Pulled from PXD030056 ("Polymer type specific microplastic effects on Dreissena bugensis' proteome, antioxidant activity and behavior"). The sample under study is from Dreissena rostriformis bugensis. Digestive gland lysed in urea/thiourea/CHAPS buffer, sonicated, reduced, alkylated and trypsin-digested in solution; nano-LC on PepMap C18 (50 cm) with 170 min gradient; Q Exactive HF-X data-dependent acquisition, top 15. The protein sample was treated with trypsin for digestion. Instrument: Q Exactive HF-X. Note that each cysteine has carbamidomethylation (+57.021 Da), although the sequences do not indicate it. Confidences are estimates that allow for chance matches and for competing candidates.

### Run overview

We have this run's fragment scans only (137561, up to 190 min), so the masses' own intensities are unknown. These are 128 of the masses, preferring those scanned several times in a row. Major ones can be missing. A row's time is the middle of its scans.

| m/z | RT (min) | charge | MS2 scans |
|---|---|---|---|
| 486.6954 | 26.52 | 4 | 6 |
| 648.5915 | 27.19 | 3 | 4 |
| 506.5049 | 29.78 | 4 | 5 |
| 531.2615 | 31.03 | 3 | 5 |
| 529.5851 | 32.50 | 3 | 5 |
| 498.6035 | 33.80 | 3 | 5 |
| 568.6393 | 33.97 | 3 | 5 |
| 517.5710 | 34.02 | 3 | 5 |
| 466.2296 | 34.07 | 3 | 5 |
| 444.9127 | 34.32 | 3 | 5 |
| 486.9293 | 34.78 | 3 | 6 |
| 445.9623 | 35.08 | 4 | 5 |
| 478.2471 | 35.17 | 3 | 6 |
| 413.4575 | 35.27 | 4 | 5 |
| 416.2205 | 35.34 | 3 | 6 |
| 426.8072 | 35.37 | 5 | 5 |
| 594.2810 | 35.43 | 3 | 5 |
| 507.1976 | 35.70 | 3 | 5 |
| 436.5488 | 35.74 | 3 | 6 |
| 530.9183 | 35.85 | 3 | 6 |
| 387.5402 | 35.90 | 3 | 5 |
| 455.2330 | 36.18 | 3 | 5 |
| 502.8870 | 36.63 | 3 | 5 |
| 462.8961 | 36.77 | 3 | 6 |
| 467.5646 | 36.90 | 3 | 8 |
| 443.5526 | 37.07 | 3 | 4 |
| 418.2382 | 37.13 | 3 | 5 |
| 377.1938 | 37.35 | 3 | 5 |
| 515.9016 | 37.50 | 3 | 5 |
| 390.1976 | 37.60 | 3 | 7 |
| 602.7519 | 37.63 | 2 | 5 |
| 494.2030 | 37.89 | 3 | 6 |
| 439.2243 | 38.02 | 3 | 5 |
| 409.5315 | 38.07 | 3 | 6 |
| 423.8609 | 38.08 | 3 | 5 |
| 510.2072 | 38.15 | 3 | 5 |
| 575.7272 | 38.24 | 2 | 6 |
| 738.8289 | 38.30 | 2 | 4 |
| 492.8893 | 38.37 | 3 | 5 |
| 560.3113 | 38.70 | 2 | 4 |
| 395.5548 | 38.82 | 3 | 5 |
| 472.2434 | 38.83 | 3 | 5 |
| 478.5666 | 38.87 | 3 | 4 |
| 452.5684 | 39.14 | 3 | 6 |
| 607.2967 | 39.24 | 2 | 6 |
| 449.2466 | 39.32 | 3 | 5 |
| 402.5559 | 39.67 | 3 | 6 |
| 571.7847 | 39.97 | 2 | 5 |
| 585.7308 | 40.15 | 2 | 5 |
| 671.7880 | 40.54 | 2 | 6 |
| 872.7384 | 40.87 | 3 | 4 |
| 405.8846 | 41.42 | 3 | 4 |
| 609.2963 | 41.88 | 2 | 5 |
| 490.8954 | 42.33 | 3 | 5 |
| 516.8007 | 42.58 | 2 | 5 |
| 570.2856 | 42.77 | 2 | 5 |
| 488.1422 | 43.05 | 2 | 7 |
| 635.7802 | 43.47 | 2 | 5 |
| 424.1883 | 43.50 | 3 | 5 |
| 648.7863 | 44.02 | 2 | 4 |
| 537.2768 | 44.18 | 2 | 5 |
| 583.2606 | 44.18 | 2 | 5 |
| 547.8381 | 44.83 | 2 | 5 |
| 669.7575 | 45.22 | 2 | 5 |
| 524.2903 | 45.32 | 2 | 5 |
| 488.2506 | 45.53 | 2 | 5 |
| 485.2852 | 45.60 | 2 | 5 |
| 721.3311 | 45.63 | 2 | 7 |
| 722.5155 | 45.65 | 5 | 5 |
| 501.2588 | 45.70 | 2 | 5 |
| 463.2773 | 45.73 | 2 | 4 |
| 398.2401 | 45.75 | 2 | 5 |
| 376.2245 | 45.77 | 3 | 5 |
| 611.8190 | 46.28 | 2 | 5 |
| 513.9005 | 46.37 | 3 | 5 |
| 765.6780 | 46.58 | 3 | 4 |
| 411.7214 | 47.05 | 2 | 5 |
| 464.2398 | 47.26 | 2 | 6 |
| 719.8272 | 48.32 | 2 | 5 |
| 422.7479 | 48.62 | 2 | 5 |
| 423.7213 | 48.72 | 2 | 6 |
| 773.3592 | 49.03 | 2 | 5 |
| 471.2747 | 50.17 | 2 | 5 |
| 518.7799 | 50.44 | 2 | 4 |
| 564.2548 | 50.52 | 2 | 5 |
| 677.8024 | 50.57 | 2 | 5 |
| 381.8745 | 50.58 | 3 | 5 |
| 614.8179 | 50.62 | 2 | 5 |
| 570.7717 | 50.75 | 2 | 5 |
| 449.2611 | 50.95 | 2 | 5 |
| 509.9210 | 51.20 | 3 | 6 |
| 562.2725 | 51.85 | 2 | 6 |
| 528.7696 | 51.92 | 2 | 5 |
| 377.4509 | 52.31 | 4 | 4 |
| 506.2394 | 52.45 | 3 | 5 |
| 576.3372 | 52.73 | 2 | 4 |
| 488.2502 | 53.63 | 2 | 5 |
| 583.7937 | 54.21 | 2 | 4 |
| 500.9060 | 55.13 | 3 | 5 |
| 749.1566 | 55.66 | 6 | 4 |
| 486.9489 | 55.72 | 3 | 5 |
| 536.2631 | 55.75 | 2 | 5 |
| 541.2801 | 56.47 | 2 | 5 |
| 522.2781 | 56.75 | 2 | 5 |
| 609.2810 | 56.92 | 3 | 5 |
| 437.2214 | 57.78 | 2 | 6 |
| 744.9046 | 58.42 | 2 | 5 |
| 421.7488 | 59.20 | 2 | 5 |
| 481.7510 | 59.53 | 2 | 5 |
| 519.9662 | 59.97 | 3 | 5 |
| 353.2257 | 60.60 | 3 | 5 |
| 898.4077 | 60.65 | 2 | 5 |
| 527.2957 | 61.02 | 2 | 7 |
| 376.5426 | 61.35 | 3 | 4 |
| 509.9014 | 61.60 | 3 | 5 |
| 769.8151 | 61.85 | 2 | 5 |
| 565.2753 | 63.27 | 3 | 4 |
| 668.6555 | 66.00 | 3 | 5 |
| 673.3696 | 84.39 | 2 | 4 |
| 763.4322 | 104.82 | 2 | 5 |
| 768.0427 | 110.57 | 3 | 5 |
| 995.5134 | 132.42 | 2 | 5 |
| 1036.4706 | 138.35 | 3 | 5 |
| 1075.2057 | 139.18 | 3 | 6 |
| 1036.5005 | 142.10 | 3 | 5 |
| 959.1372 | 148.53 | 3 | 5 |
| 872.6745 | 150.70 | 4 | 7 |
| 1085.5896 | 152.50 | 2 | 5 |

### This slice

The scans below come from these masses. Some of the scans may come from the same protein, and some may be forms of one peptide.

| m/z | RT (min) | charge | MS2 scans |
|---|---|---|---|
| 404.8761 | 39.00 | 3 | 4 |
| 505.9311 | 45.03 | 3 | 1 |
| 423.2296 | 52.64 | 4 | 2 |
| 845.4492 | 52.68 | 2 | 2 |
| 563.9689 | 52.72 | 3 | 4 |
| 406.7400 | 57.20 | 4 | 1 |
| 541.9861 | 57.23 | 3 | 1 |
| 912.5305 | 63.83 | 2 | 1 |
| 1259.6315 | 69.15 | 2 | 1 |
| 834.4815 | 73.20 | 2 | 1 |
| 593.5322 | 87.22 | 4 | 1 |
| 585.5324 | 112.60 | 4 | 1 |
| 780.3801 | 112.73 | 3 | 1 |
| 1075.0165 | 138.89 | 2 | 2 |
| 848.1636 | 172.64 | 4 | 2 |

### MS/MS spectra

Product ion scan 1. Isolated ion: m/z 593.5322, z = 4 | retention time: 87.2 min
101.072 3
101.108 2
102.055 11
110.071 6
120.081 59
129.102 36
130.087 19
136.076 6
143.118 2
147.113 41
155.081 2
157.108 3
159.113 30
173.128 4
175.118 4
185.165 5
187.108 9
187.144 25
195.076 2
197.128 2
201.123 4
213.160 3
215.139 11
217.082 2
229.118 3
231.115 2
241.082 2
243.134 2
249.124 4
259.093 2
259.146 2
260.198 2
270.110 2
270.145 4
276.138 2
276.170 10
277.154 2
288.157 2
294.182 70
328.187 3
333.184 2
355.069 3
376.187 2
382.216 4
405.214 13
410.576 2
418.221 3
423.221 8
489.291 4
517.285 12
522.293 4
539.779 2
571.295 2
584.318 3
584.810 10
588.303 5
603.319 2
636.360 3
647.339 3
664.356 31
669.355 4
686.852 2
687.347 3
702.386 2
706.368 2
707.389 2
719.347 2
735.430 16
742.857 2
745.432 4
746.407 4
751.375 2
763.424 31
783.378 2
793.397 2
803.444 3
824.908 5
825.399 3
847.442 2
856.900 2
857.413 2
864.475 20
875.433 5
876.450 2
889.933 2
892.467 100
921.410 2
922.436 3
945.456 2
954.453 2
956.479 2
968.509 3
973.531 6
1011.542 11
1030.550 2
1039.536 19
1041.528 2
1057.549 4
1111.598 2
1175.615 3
What each peak is:
* 101.072 = Imm-Q
* 101.108 = Imm-K
* 102.055 = Imm-E
* 110.071 = Imm-H
* 120.081 = Imm-F
* 129.102 = y1-H2O
* 130.087 = y1-NH3
* 147.113 = y1
* 159.113 = a2
* 187.108 = b2
* 270.145 = b3-H2O
* 276.170 = y2-H2O
* 277.154 = y2-NH3
* 288.157 = b3
* 294.182 = y2
* 539.779 = y8 2+
* 588.303 = y9 2+
* 783.378 = y12 2+
* 856.900 = y13 2+
* 921.410 = y14 2+
* 1175.615 = y9
Likeliest peptide: SVTLEEFENM[+15.9949]PHM[+15.9949]KPQFFK (confidence 0.99)
From: Transglutaminase-like domain-containing protein (DPMN_165243, A0A9D4EVQ6, Dreissena polymorpha)
Further peaks fit a co-eluting peptide: RNFVFVEFK (2+, m/z 593.32): b3 418.221, y3 423.221, b4 517.285, y4 522.293, b5 664.356, b6 763.424, b7 892.467, b8 1039.536

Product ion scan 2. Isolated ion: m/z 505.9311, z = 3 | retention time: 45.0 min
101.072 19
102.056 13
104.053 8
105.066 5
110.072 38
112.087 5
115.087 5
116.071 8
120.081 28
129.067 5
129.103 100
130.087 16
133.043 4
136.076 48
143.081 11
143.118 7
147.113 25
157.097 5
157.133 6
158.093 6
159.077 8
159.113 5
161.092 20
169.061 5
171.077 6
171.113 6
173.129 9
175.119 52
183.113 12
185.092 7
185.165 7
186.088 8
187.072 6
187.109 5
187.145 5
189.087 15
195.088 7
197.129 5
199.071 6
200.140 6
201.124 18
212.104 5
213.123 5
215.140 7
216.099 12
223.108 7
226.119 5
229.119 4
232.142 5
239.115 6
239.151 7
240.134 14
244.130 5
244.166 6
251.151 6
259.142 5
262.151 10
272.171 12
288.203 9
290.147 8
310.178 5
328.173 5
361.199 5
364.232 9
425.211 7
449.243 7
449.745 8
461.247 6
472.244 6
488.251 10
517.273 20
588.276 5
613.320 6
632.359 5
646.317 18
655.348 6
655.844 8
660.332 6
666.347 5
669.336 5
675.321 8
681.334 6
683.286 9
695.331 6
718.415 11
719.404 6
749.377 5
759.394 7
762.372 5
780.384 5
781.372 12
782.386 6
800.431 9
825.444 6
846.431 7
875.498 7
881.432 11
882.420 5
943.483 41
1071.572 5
What each peak is:
* 101.072 = Imm-Q
* 102.056 = Imm-E
* 112.087 = Imm-R-NH3
* 158.093 = y1-NH3
* 161.092 = a2
* 171.077 = b2-H2O
* 175.119 = y1
* 189.087 = b2
* 259.142 = y4 2+
* 290.147 = y2
* 472.244 = y8 2+
* 517.273 = y4
* 646.317 = y5
* 655.348 = y11-H2O 2+
* 655.844 = y11-NH3 2+
* 759.394 = y6
* 846.431 = y7
* 943.483 = y8
* 1071.572 = y9
Likeliest peptide: TSQQKPSLENIDR (confidence 0.99)
From: Transglutaminase-like domain-containing protein (DPMN_165243, A0A9D4EVQ6, Dreissena polymorpha)

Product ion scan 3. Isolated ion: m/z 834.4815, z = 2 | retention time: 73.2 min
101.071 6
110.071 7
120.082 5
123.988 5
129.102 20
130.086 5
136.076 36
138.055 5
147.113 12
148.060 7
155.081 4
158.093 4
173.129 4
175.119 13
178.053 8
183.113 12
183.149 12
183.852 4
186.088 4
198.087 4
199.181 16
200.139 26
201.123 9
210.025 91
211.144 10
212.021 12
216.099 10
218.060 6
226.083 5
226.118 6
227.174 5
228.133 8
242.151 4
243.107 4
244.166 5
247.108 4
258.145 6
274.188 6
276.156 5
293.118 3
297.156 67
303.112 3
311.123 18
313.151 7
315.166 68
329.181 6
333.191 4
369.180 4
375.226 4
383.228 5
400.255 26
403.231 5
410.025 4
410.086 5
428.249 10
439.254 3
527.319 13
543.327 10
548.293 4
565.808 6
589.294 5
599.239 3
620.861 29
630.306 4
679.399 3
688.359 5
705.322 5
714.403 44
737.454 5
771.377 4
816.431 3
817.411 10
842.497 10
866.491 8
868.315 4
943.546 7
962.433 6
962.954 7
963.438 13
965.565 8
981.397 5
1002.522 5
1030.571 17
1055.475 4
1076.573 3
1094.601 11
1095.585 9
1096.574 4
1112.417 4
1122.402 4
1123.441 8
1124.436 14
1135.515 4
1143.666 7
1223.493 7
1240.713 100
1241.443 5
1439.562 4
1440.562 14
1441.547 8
What each peak is:
* 129.102 = y1-H2O
* 130.086 = y1-NH3
* 147.113 = y1
* 173.129 = a2
* 183.113 = b2-H2O
* 201.123 = b2
* 258.145 = y2-H2O
* 276.156 = y2
* 297.156 = b3-H2O
* 315.166 = b3
* 329.181 = internal-TNI
* 375.226 = y3
* 400.255 = a4
* 428.249 = b4
* 439.254 = internal-PIEV
* 527.319 = internal-PISTK
* 620.861 = y11 2+
* 714.403 = y6
* 842.497 = y7
* 943.546 = y8
* 1030.571 = y9
* 1143.666 = y10
* 1240.713 = y11
Likeliest peptide: VTNIPISTKPIEVEK (confidence 0.99)
From: Transglutaminase-like domain-containing protein (DPMN_165243, A0A9D4EVQ6, Dreissena polymorpha)

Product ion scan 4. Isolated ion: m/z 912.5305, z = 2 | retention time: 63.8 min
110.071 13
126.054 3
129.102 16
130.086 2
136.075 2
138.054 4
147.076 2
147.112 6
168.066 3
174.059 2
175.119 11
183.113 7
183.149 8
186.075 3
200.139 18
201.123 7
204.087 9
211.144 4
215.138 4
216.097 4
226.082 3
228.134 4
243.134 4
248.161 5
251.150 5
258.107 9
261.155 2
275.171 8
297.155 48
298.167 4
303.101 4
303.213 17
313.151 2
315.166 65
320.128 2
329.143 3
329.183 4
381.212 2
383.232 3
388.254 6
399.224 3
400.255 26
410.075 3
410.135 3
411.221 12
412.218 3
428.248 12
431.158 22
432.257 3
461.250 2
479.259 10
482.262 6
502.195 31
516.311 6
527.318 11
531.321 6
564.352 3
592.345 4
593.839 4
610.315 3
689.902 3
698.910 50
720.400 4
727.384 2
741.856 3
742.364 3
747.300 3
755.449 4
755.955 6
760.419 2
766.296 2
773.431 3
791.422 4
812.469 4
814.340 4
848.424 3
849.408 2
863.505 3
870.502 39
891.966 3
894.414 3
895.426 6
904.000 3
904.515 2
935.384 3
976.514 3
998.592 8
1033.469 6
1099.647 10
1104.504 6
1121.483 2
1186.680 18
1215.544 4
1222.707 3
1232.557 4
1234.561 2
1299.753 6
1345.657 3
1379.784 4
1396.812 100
Relative to scan 3, the neutral mass is about 156.10 Da heavier. The peaks in common include that scan's b2, b3 and b4. Moved by the same mass: scan 3's y1 to 303.213 (y2 here), y2 to 432.257 (y3 here), y3 to 531.321 (y4 here), y6 to 870.502 (y7 here), y7 to 998.592 (y8 here).
What each peak is:
* 175.119 = y1
* 183.113 = b2-H2O
* 183.149 = internal-IP-CO
* 200.139 = internal-NI-CO
* 201.123 = b2
* 211.144 = internal-IP
* 215.138 = internal-IE-CO
* 216.097 = internal-TN
* 228.134 = internal-NI
* 243.134 = internal-IE
* 297.155 = b3-H2O
* 303.213 = y2
* 315.166 = b3
* 329.183 = internal-TNI
* 399.224 = internal-PIST
* 400.255 = a4
* 411.221 = b4-NH3
* 428.248 = b4
* 432.257 = y3
* 527.318 = internal-PISTK
* 531.321 = y4
* 593.839 = y10 2+
* 689.902 = y12-H2O 2+
* 698.910 = y12 2+
* 755.449 = y13 2+
* 755.955 = y13 2+ M+1
* 812.469 = y14 2+
* 870.502 = y7
* 998.592 = y8
* 1099.647 = y9
* 1186.680 = y10
* 1299.753 = y11
* 1379.784 = y12-NH3
* 1396.812 = y12
Likeliest peptide: VTNIPISTKPIEVEKR (confidence 0.99)
From: Transglutaminase-like domain-containing protein (DPMN_165243, A0A9D4EVQ6, Dreissena polymorpha)

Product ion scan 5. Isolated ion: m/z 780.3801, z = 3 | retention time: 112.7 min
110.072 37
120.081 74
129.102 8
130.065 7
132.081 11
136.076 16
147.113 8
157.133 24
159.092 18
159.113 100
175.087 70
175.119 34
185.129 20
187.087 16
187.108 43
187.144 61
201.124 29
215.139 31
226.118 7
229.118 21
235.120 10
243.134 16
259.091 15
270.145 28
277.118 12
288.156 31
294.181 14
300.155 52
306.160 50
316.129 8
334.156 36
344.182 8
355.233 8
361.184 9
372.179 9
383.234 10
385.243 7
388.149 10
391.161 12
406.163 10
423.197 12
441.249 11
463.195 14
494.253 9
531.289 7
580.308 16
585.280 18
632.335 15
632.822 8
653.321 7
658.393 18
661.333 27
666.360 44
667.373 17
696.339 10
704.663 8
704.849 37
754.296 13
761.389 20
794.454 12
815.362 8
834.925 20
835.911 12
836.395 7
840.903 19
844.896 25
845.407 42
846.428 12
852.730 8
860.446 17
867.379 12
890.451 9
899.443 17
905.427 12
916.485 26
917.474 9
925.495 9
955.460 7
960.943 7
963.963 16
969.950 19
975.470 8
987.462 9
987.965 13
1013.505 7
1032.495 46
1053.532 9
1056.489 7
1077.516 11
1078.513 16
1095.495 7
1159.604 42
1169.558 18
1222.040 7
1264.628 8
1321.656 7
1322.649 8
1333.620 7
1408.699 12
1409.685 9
Relative to scan 1, this peptide measures about 31.98 Da lighter. The peaks in common include scan 1's b2, b3, y1 and y2. Moved by the same mass, divided by the ion's charge: scan 1's y13 2+ to 840.903, y14 2+ to 905.427.
What each peak is:
* 110.072 = Imm-H
* 120.081 = Imm-F
* 129.102 = y1-H2O
* 147.113 = y1
* 159.113 = a2
* 187.108 = b2
* 270.145 = b3-H2O
* 288.156 = b3
* 294.181 = y2
* 344.182 = internal-TLE
* 372.179 = internal-LEE
* 388.149 = internal-EEF-H2O
* 391.161 = internal-FEN
* 406.163 = internal-EEF
* 441.249 = y3
* 494.253 = internal-PHMK
* 580.308 = y9 2+
* 666.360 = y5
* 794.454 = y6
* 840.903 = y13 2+
* 905.427 = y14 2+
* 925.495 = y7
* 960.943 = y15-H2O 2+
* 969.950 = y15 2+
* 1159.604 = y9
Likeliest peptide: SVTLEEFENMPHMKPQFFK (confidence 0.99)
From: Transglutaminase-like domain-containing protein (DPMN_165243, A0A9D4EVQ6, Dreissena polymorpha)
Further peaks fit a co-eluting peptide: FWEVISDEHGIDPTGTYHGDSDLQLER (4+, m/z 779.86): y1 175.119, b2 334.156, b3 463.195, y7 860.446, y8 975.470, y9 1032.495, y10 1169.558

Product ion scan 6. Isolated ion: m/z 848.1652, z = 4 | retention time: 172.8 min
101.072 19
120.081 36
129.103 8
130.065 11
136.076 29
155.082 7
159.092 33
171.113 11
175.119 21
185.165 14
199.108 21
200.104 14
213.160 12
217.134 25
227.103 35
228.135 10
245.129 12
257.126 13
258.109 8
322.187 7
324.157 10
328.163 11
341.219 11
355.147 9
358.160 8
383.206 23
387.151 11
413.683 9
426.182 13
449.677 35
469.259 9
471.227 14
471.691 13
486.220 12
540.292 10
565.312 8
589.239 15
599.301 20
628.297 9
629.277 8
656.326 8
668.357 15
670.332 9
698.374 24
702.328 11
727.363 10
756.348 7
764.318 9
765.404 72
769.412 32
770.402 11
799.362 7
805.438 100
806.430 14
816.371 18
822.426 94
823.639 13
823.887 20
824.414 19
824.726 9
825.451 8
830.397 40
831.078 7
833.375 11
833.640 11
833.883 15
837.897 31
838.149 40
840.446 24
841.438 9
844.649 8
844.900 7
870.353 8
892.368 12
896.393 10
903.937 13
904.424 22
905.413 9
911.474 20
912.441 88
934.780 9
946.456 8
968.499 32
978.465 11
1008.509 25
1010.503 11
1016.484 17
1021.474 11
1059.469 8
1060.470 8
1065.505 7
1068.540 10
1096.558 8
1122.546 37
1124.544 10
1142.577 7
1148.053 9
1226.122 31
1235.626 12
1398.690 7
What each peak is:
* 101.072 = Imm-Q
* 120.081 = Imm-F
* 136.076 = Imm-Y
* 159.092 = Imm-W
* 175.119 = y1
* 185.165 = a2
* 200.104 = internal-GAA
* 213.160 = b2
* 322.187 = y2
* 324.157 = internal-PEP
* 328.163 = internal-AQQ
* 341.219 = b3
* 358.160 = internal-EEV
* 383.206 = y7 2+
* 387.151 = internal-QEE
* 426.182 = internal-PPCA
* 469.259 = y3
* 471.227 = internal-PEPF
* 486.220 = internal-VQEE
* 540.292 = y4
* 599.301 = b5
* 668.357 = y6
* 698.374 = b6
* 702.328 = internal-PPCAYL
* 765.404 = y7
* 769.412 = b7
* 822.426 = y8
* 840.446 = b8
* 903.937 = y16-NH3 2+
* 912.441 = y16 2+
* 968.499 = b9
* 1008.509 = y9
* 1096.558 = b10
* 1122.546 = y10
* 1235.626 = y11
* 1398.690 = y12
Likeliest peptide: IVQEEVAAQQPEPFPPCAYLNWGPGAAFFR (confidence 0.99)
From: Transglutaminase-like domain-containing protein (DPMN_165243, A0A9D4EVQ6, Dreissena polymorpha)

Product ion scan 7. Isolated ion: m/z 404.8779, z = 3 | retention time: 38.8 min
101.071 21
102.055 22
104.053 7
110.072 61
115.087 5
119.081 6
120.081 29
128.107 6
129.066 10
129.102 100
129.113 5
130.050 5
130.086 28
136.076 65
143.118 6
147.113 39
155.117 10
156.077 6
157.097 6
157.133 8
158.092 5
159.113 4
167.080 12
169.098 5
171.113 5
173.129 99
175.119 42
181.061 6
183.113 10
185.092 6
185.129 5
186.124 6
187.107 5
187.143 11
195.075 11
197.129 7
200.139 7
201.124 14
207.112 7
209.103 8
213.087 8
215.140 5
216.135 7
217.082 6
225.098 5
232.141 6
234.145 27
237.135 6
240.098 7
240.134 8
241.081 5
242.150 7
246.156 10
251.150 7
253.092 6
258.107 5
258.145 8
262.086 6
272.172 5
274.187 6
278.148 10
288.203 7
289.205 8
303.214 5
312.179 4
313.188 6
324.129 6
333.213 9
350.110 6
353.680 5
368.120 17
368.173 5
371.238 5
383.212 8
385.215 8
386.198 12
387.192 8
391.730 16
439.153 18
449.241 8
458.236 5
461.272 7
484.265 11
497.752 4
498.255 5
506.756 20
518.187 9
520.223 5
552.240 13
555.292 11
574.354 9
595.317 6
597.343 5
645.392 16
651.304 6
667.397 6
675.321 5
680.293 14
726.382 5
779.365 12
What each peak is:
* 101.071 = Imm-Q
* 110.072 = Imm-H
* 129.102 = y1-H2O
* 130.086 = y1-NH3
* 147.113 = y1
* 173.129 = a2
* 183.113 = b2-H2O
* 201.124 = b2
* 216.135 = y2-H2O
* 234.145 = y2
* 313.188 = internal-AIQ
* 324.129 = internal-DHA
* 333.213 = y3
* 368.120 = internal-DDH
* 383.212 = y7-NH3 2+
* 391.730 = y7 2+
* 449.241 = y8 2+
* 461.272 = y4
* 497.752 = y9-H2O 2+
* 498.255 = y9-H2O 2+ M+1
* 506.756 = y9 2+
* 574.354 = y5
* 645.392 = y6
Likeliest peptide: TVDDHAIQVSK (confidence 0.99)
From: Transglutaminase-like domain-containing protein (DPMN_165243, A0A9D4EVQ6, Dreissena polymorpha)

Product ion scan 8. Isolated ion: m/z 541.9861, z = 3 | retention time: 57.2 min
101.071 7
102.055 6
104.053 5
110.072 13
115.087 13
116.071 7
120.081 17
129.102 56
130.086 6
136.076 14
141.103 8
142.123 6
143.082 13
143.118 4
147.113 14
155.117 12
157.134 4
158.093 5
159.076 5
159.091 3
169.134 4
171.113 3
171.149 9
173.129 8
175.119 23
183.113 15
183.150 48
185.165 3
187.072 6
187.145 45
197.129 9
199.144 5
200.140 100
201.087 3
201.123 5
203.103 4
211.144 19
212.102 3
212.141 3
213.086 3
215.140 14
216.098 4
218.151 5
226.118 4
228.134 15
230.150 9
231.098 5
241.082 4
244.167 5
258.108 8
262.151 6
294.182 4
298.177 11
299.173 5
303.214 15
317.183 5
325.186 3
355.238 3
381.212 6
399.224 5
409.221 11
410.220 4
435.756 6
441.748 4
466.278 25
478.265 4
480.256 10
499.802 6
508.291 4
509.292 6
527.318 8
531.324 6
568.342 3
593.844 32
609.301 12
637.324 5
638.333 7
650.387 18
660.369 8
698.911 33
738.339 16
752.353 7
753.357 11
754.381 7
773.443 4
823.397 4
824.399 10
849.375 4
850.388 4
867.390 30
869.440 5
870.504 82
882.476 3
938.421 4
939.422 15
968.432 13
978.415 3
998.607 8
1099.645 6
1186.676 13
Compared with scan 4, this peptide measures about 200.11 Da lighter. Shared peaks include that scan's y2, y4, y7, y8, y9, y10, y10 2+ and y12 2+. Moved by the same mass: that scan's b4 to 228.134 (b2 here).
What each peak is:
* 102.055 = Imm-E
* 158.093 = y1-NH3
* 175.119 = y1
* 200.140 = a2
* 228.134 = b2
* 298.177 = internal-PIS
* 299.173 = internal-STK-H2O
* 303.214 = y2
* 317.183 = internal-STK
* 325.186 = b3
* 399.224 = internal-PIST
* 435.756 = y7 2+
* 466.278 = y12 3+
* 499.802 = y8 2+
* 527.318 = internal-PISTK
* 531.324 = y4
* 593.844 = y10 2+
* 650.387 = y11 2+
* 660.369 = y5
* 698.911 = y12 2+
* 773.443 = y6
* 870.504 = y7
* 998.607 = y8
* 1099.645 = y9
* 1186.676 = y10
Likeliest peptide: NIPISTKPIEVEKR (confidence 0.99)
From: Transglutaminase-like domain-containing protein (DPMN_165243, A0A9D4EVQ6, Dreissena polymorpha)

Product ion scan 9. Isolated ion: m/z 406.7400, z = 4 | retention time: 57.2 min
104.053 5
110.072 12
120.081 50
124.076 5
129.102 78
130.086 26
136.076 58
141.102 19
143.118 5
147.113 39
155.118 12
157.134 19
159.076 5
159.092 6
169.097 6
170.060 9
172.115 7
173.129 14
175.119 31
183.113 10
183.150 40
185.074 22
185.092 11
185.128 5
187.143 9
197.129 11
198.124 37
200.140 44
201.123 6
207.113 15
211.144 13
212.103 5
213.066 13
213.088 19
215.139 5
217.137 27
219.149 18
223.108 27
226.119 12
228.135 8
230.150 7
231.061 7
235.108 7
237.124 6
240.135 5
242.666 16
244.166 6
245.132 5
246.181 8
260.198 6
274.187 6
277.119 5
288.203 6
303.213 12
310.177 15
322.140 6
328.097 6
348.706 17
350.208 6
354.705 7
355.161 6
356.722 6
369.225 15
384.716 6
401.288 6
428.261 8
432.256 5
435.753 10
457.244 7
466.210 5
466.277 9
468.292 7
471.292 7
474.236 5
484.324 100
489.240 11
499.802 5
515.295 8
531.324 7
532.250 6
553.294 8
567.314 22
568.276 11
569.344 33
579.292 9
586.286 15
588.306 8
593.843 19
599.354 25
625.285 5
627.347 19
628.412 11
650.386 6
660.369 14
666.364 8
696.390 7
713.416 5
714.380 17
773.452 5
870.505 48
The same neutral mass as scan 8, at another charge and at about the same time. The peaks in common include that scan's y5, y6, y7, y7 2+, y8 2+, y10 2+, y11 2+ and y12 3+.
What each peak is:
* 175.119 = y1
* 200.140 = a2
* 228.135 = b2
* 303.213 = y2
* 432.256 = y3
* 435.753 = y7 2+
* 466.277 = y12 3+
* 499.802 = y8 2+
* 531.324 = y4
* 593.843 = y10 2+
* 650.386 = y11 2+
* 660.369 = y5
* 773.452 = y6
* 870.505 = y7
Likeliest peptide: NIPISTKPIEVEKR (confidence 0.99)
From: Transglutaminase-like domain-containing protein (DPMN_165243, A0A9D4EVQ6, Dreissena polymorpha)

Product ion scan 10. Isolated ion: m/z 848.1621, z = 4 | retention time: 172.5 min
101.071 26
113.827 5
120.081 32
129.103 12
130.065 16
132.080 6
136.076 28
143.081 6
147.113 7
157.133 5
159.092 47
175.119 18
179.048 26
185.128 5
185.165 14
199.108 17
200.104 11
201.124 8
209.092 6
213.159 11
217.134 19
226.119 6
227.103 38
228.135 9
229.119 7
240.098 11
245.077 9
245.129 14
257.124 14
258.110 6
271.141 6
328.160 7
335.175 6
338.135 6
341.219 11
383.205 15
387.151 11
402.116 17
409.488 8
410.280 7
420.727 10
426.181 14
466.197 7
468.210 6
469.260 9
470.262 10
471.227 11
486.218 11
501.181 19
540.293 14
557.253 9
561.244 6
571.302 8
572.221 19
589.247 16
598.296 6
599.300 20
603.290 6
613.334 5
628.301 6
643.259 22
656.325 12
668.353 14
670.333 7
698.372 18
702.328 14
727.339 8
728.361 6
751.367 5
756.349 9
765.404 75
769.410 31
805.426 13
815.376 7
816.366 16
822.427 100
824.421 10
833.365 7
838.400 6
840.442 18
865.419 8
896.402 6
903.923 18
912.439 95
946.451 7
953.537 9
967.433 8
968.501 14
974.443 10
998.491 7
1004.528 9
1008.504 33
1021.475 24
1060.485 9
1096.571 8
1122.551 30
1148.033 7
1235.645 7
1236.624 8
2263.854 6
Same precursor as scan 6 and at about the same time. Shared peaks include that scan's y6, y7, y7 2+, y8, y9, y10, y11 and y16 2+.
What each peak is:
* 101.071 = Imm-Q
* 120.081 = Imm-F
* 136.076 = Imm-Y
* 143.081 = internal-AA
* 159.092 = Imm-W
* 175.119 = y1
* 185.165 = a2
* 199.108 = internal-PE-CO
* 200.104 = internal-AQ
* 201.124 = internal-EV-CO
* 209.092 = internal-PE-H2O
* 213.159 = b2
* 217.134 = internal-PF-CO
* 226.119 = internal-QP
* 227.103 = internal-PE
* 228.135 = internal-VQ
* 229.119 = internal-EV
* 240.098 = internal-QE-H2O
* 245.129 = internal-PF
* 257.124 = internal-QQ
* 258.110 = internal-QE
* 271.141 = internal-AAQ
* 328.160 = internal-AQQ
* 341.219 = b3
* 383.205 = y7 2+
* 387.151 = internal-QEE
* 426.181 = internal-PPCA
* 469.260 = y3
* 470.262 = b4
* 471.227 = internal-PEPF
* 486.218 = internal-VQEE
* 540.293 = y4
* 589.247 = internal-PPCAY
* 599.300 = b5
* 668.353 = y6
* 698.372 = b6
* 702.328 = internal-PPCAYL
* 765.404 = y7
* 769.410 = b7
* 822.427 = y8
* 840.442 = b8
* 903.923 = y16-NH3 2+
* 912.439 = y16 2+
* 968.501 = b9
* 1008.504 = y9
* 1096.571 = b10
* 1122.551 = y10
* 1235.645 = y11
Likeliest peptide: IVQEEVAAQQPEPFPPCAYLNWGPGAAFFR (confidence 0.99)
From: Transglutaminase-like domain-containing protein (DPMN_165243, A0A9D4EVQ6, Dreissena polymorpha)

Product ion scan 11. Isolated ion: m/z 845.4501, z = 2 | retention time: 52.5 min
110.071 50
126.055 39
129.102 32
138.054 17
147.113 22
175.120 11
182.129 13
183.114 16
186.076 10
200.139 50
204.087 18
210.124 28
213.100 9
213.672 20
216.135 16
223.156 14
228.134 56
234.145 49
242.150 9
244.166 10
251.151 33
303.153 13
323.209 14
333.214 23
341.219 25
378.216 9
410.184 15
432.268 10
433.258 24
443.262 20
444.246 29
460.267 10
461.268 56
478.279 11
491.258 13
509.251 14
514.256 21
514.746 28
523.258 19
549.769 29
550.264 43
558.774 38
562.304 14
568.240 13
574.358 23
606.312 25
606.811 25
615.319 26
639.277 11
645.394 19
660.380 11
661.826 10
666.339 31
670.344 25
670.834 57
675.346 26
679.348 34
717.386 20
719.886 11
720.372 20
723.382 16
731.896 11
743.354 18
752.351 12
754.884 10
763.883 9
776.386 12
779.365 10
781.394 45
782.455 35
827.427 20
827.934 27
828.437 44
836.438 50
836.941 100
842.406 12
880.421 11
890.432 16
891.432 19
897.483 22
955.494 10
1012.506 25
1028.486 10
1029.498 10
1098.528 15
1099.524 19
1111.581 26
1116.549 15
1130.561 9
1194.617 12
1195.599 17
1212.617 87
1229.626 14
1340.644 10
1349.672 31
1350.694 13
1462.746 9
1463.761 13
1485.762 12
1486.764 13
Relative to scan 7, the neutral mass is about 477.27 Da heavier. Recurring here: scan 7's y1, y2, y3, y4, y5 and y6.
What each peak is:
* 110.071 = Imm-H
* 129.102 = y1-H2O
* 147.113 = y1
* 200.139 = a2
* 210.124 = b2-H2O
* 216.135 = y2-H2O
* 223.156 = internal-LH-CO
* 228.134 = b2
* 234.145 = y2
* 242.150 = internal-IQ
* 251.151 = internal-LH
* 323.209 = b3-H2O
* 333.214 = y3
* 341.219 = b3
* 443.262 = y4-H2O
* 444.246 = y4-NH3
* 460.267 = b4-H2O
* 461.268 = y4
* 478.279 = b4
* 514.256 = b9-H2O 2+
* 514.746 = b9-NH3 2+
* 523.258 = b9 2+
* 549.769 = b10-H2O 2+
* 550.264 = b10-NH3 2+
* 558.774 = b10 2+
* 562.304 = b5-NH3
* 574.358 = y5
* 606.312 = b11-H2O 2+
* 606.811 = y11 2+
* 615.319 = b11 2+
* 645.394 = y6
* 660.380 = b6-H2O
* 666.339 = y12-H2O 2+
* 670.344 = b12-H2O 2+
* 670.834 = b12-NH3 2+
* 675.346 = y12 2+
* 679.348 = b12 2+
* 719.886 = b13-H2O 2+
* 720.372 = b13-NH3 2+
* 723.382 = y13-NH3 2+
* 731.896 = y13 2+
* 763.883 = b14-NH3 2+
* 776.386 = b7-NH3
* 782.455 = y7
* 836.438 = precursor-H2O 2+
* 836.941 = precursor-NH3 2+
* 890.432 = b8-H2O
* 891.432 = b8-NH3
* 897.483 = y8
* 1012.506 = y9
* 1028.486 = b9-NH3
* 1029.498 = b9-NH3 M+1
* 1098.528 = b10-H2O
* 1099.524 = b10-NH3
* 1111.581 = y10
* 1116.549 = b10
* 1194.617 = y11-H2O
* 1195.599 = y11-NH3
* 1212.617 = y11
* 1229.626 = b11
* 1340.644 = b12-NH3
* 1349.672 = y12
* 1462.746 = y13
* 1463.761 = y13 M+1
Likeliest peptide: QVLHTVDDHAIQVSK (confidence 0.99)
From: Transglutaminase-like domain-containing protein (DPMN_165243, A0A9D4EVQ6, Dreissena polymorpha)

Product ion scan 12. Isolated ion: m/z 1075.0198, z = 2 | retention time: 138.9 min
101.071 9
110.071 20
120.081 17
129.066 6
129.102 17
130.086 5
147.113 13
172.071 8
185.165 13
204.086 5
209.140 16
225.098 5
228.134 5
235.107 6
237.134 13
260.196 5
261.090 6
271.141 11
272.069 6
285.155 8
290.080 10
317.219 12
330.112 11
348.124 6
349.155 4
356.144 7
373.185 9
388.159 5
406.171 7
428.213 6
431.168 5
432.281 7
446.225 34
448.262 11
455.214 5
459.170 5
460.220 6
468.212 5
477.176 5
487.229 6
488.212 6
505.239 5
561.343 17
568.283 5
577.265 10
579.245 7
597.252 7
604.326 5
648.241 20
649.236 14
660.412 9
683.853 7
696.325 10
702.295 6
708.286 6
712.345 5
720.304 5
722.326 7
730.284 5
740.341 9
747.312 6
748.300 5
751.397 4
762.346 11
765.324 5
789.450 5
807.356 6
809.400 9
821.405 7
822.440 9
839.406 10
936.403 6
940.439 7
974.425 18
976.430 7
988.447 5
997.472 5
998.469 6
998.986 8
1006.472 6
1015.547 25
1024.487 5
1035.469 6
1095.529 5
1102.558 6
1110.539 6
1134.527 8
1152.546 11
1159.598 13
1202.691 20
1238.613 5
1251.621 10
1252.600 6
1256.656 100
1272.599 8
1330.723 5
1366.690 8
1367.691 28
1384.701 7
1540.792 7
What each peak is:
* 101.071 = Imm-Q
* 120.081 = Imm-F
* 129.102 = y1-H2O
* 130.086 = y1-NH3
* 147.113 = y1
* 260.196 = y2
* 261.090 = b2
* 271.141 = internal-NGV
* 285.155 = internal-GVQ
* 317.219 = y3
* 330.112 = b3-H2O
* 348.124 = b3
* 356.144 = internal-PEE
* 406.171 = internal-SFNG
* 448.262 = y4
* 455.214 = internal-PEEV
* 468.212 = internal-PGSPE
* 477.176 = b4-H2O
* 561.343 = y5
* 597.252 = internal-PGSPEE
* 648.241 = b6-H2O
* 649.236 = b6-NH3
* 660.412 = y6
* 683.853 = y13-H2O 2+
* 747.312 = b7-H2O
* 748.300 = b7-NH3
* 765.324 = b7
* 789.450 = y7
* 1015.547 = y9
* 1159.598 = y11
* 1256.656 = y12
* 1366.690 = y13-H2O
* 1367.691 = y13-NH3
* 1384.701 = y13
* 1540.792 = y15
Likeliest peptide: EMSFNGVQPGSPEEVLMGLK (confidence 0.99)
From: Transglutaminase-like domain-containing protein (DPMN_165243, A0A9D4EVQ6, Dreissena polymorpha)

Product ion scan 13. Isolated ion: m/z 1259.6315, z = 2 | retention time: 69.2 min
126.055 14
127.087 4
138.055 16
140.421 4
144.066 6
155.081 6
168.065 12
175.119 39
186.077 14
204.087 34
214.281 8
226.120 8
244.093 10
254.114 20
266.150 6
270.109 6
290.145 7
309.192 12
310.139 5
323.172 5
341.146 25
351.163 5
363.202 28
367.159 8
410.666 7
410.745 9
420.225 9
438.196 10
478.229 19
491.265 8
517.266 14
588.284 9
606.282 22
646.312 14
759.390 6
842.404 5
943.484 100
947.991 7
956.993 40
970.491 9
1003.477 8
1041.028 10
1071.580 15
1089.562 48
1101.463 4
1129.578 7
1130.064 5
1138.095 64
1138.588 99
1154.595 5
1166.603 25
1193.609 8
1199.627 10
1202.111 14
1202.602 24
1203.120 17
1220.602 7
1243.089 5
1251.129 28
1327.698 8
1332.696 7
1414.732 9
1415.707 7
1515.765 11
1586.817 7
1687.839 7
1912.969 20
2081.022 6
Compared with scan 2, the neutral mass is about 1002.48 Da heavier. Recurring here: that scan's y1, y2, y4, y5, y6, y8 and y9.
What each peak is:
* 127.087 = internal-GP-CO
* 155.081 = internal-GP
* 175.119 = y1
* 226.120 = internal-PQ
* 244.093 = b3
* 266.150 = internal-PPA
* 290.145 = y2
* 323.172 = internal-AGPP
* 341.146 = b4
* 363.202 = internal-PPPA
* 438.196 = b5
* 517.266 = y4
* 588.284 = b7-H2O
* 606.282 = b7
* 646.312 = y5
* 759.390 = y6
* 943.484 = y8
* 947.991 = y17-H2O 2+
* 956.993 = y17 2+
* 1003.477 = b11
* 1041.028 = y19 2+
* 1071.580 = y9
* 1089.562 = y20 2+
* 1129.578 = y21-NH3 2+
* 1138.095 = y21 2+
* 1138.588 = y21 2+ M+1
* 1166.603 = y22 2+
* 1193.609 = y23-NH3 2+
* 1199.627 = y10
* 1202.111 = y23 2+
* 1202.602 = y23 2+ M+1
* 1251.129 = precursor-NH3 2+
* 1327.698 = y11
* 1414.732 = y12
* 1515.765 = y13
* 1586.817 = y14
* 1687.839 = y15
* 1912.969 = y17
* 2081.022 = y19
Likeliest peptide: DAGPPPAPQTATSQQKPSLENIDR (confidence 0.99)
From: Transglutaminase-like domain-containing protein (DPMN_165243, A0A9D4EVQ6, Dreissena polymorpha)

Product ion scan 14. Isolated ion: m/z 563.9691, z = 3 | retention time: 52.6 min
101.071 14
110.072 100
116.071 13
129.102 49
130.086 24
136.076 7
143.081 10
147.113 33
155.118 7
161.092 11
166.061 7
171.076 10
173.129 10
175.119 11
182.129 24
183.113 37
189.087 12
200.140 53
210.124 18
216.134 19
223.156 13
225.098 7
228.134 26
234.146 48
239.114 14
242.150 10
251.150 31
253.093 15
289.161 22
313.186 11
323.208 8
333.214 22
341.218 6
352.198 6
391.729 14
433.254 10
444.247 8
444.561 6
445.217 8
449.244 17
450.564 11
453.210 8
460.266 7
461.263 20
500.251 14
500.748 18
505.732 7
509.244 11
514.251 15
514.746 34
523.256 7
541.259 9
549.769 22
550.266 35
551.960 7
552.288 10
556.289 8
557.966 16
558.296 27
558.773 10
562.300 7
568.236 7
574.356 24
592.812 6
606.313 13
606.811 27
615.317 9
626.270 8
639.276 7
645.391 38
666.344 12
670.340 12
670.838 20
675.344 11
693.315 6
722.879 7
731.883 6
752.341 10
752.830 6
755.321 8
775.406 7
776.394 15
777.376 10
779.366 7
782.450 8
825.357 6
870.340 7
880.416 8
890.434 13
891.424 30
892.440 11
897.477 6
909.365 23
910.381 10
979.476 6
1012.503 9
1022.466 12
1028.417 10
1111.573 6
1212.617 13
Same neutral mass as scan 11, at another charge and at about the same time. The peaks in common include scan 11's y7, y8, y9, y10, y11, y11 2+, y12 2+ and y13 2+.
What each peak is:
* 101.071 = a1
* 110.072 = Imm-H
* 129.102 = y1-H2O
* 130.086 = y1-NH3
* 147.113 = y1
* 200.140 = a2
* 210.124 = b2-H2O
* 216.134 = y2-H2O
* 223.156 = internal-LH-CO
* 225.098 = internal-DH-CO
* 228.134 = b2
* 234.146 = y2
* 239.114 = internal-HT
* 242.150 = internal-IQ
* 251.150 = internal-LH
* 253.093 = internal-DH
* 313.186 = internal-AIQ
* 323.208 = b3-H2O
* 333.214 = y3
* 341.218 = b3
* 352.198 = internal-LHT
* 391.729 = y7 2+
* 444.247 = y4-NH3
* 449.244 = y8 2+
* 450.564 = y12 3+
* 453.210 = internal-HTVD
* 460.266 = b4-H2O
* 514.251 = b9-H2O 2+
* 514.746 = b9-NH3 2+
* 523.256 = b9 2+
* 549.769 = b10-H2O 2+
* 550.266 = b10-NH3 2+
* 556.289 = y10 2+
* 557.966 = precursor-H2O 3+
* 558.296 = precursor-NH3 3+
* 558.773 = b10 2+
* 562.300 = b5-NH3
* 574.356 = y5
* 606.313 = b11-H2O 2+
* 606.811 = y11 2+
* 615.317 = b11 2+
* 645.391 = y6
* 666.344 = y12-H2O 2+
* 670.340 = b12-H2O 2+
* 670.838 = b12-NH3 2+
* 675.344 = y12 2+
* 722.879 = y13-H2O 2+
* 731.883 = y13 2+
* 775.406 = b7-H2O
* 776.394 = b7-NH3
* 782.450 = y7
* 890.434 = b8-H2O
* 891.424 = b8-NH3
* 897.477 = y8
* 1012.503 = y9
* 1111.573 = y10
* 1212.617 = y11
Likeliest peptide: QVLHTVDDHAIQVSK (confidence 0.99)
From: Transglutaminase-like domain-containing protein (DPMN_165243, A0A9D4EVQ6, Dreissena polymorpha)

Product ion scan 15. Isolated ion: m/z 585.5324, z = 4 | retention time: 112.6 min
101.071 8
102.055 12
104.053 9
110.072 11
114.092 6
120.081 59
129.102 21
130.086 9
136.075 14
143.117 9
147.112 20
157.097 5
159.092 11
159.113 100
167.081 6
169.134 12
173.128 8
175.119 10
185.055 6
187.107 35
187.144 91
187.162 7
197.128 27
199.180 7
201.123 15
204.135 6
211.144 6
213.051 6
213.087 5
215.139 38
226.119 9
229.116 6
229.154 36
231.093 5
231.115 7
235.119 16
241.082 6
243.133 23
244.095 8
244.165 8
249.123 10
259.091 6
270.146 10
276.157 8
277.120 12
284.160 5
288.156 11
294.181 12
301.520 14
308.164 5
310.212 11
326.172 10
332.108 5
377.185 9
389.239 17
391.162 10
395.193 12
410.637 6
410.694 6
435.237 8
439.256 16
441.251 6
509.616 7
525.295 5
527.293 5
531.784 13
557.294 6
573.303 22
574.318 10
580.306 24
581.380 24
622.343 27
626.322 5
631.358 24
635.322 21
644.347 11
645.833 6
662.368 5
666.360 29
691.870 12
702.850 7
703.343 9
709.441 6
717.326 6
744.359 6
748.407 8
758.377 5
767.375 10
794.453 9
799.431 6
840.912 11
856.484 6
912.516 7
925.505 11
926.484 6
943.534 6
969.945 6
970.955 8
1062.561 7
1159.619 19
The same neutral mass as scan 5, at another charge and at about the same time. Shared peaks include scan 5's y3, y5, y6, y7, y9, y9 2+, y13 2+ and y15 2+.
What each peak is:
* 101.071 = Imm-Q
* 102.055 = Imm-E
* 104.053 = Imm-M
* 110.072 = Imm-H
* 120.081 = Imm-F
* 129.102 = y1-H2O
* 130.086 = y1-NH3
* 147.112 = y1
* 159.113 = a2
* 187.107 = b2
* 270.146 = b3-H2O
* 288.156 = b3
* 294.181 = y2
* 391.162 = internal-FEN
* 441.251 = y3
* 531.784 = y8 2+
* 580.306 = y9 2+
* 645.833 = y10 2+
* 666.360 = y5
* 702.850 = y11 2+
* 758.377 = y12-H2O 2+
* 767.375 = y12 2+
* 794.453 = y6
* 840.912 = y13 2+
* 925.505 = y7
* 969.945 = y15 2+
* 1062.561 = y8
* 1159.619 = y9
Likeliest peptide: SVTLEEFENMPHMKPQFFK (confidence 0.99)
From: Transglutaminase-like domain-containing protein (DPMN_165243, A0A9D4EVQ6, Dreissena polymorpha)

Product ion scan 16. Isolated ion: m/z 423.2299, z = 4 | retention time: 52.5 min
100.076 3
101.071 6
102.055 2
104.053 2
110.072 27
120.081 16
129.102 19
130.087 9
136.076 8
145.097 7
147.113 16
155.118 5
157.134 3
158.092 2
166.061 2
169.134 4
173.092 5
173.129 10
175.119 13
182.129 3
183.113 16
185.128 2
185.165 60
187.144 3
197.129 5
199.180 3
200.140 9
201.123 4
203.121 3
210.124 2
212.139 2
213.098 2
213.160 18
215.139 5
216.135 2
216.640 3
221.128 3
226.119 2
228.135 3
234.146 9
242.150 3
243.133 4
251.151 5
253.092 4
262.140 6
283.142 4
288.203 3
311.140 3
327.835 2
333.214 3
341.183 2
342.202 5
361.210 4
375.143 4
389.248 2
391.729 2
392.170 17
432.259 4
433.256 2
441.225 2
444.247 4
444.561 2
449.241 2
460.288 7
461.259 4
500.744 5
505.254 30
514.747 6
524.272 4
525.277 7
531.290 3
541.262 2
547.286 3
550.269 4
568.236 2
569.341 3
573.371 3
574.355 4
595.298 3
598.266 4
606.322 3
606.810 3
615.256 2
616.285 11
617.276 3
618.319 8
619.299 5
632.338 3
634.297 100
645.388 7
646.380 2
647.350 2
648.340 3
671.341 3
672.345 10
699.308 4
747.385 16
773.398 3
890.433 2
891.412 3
Same neutral mass as scan 11, in a different charge state and at about the same time. Shared peaks include scan 11's b2, y1, y2, y3, y5, y6 and y11 2+.
What each peak is:
* 101.071 = a1
* 110.072 = Imm-H
* 129.102 = y1-H2O
* 130.087 = y1-NH3
* 147.113 = y1
* 200.140 = a2
* 210.124 = b2-H2O
* 216.135 = y2-H2O
* 228.135 = b2
* 234.146 = y2
* 333.214 = y3
* 391.729 = y7 2+
* 444.247 = y4-NH3
* 449.241 = y8 2+
* 514.747 = b9-NH3 2+
* 547.286 = y10-H2O 2+
* 550.269 = b10-NH3 2+
* 574.355 = y5
* 606.810 = y11 2+
* 645.388 = y6
* 890.433 = b8-H2O
* 891.412 = b8-NH3
Likeliest peptide: QVLHTVDDHAIQVSK (confidence 0.99)
From: Transglutaminase-like domain-containing protein (DPMN_165243, A0A9D4EVQ6, Dreissena polymorpha)

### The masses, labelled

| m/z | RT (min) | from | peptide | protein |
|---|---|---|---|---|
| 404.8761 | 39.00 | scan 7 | TVDDHAIQVSK | Transglutaminase-like domain-containing protein (A0A9D4EVQ6) |
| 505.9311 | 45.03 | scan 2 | TSQQKPSLENIDR | Transglutaminase-like domain-containing protein (A0A9D4EVQ6) |
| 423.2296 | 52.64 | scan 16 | QVLHTVDDHAIQVSK | Transglutaminase-like domain-containing protein (A0A9D4EVQ6) |
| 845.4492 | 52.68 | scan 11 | QVLHTVDDHAIQVSK | Transglutaminase-like domain-containing protein (A0A9D4EVQ6) |
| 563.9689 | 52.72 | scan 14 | QVLHTVDDHAIQVSK | Transglutaminase-like domain-containing protein (A0A9D4EVQ6) |
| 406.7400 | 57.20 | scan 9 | NIPISTKPIEVEKR | Transglutaminase-like domain-containing protein (A0A9D4EVQ6) |
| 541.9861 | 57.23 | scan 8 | NIPISTKPIEVEKR | Transglutaminase-like domain-containing protein (A0A9D4EVQ6) |
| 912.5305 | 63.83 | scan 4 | VTNIPISTKPIEVEKR | Transglutaminase-like domain-containing protein (A0A9D4EVQ6) |
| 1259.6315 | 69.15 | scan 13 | DAGPPPAPQTATSQQKPSLENIDR | Transglutaminase-like domain-containing protein (A0A9D4EVQ6) |
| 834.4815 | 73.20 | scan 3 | VTNIPISTKPIEVEK | Transglutaminase-like domain-containing protein (A0A9D4EVQ6) |
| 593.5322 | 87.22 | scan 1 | SVTLEEFENM[+15.9949]PHM[+15.9949]KPQFFK | Transglutaminase-like domain-containing protein (A0A9D4EVQ6) |
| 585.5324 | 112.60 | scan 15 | SVTLEEFENMPHMKPQFFK | Transglutaminase-like domain-containing protein (A0A9D4EVQ6) |
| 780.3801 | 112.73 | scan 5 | SVTLEEFENMPHMKPQFFK | Transglutaminase-like domain-containing protein (A0A9D4EVQ6) |
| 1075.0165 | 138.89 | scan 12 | EMSFNGVQPGSPEEVLMGLK | Transglutaminase-like domain-containing protein (A0A9D4EVQ6) |
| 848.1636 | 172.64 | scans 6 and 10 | IVQEEVAAQQPEPFPPCAYLNWGPGAAFFR | Transglutaminase-like domain-containing protein (A0A9D4EVQ6) |

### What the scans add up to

- Scans 1, 2, 3, 4, 5, 6, 7, 8, 9, 10, 11, 12, 13, 14, 15 and 16: 10 peptides of Transglutaminase-like domain-containing protein (DPMN_165243, A0A9D4EVQ6, Dreissena polymorpha). These scans cover residues 580-595, 618-656, 696-715, 827-845 and 948-977 of its 1299 residues.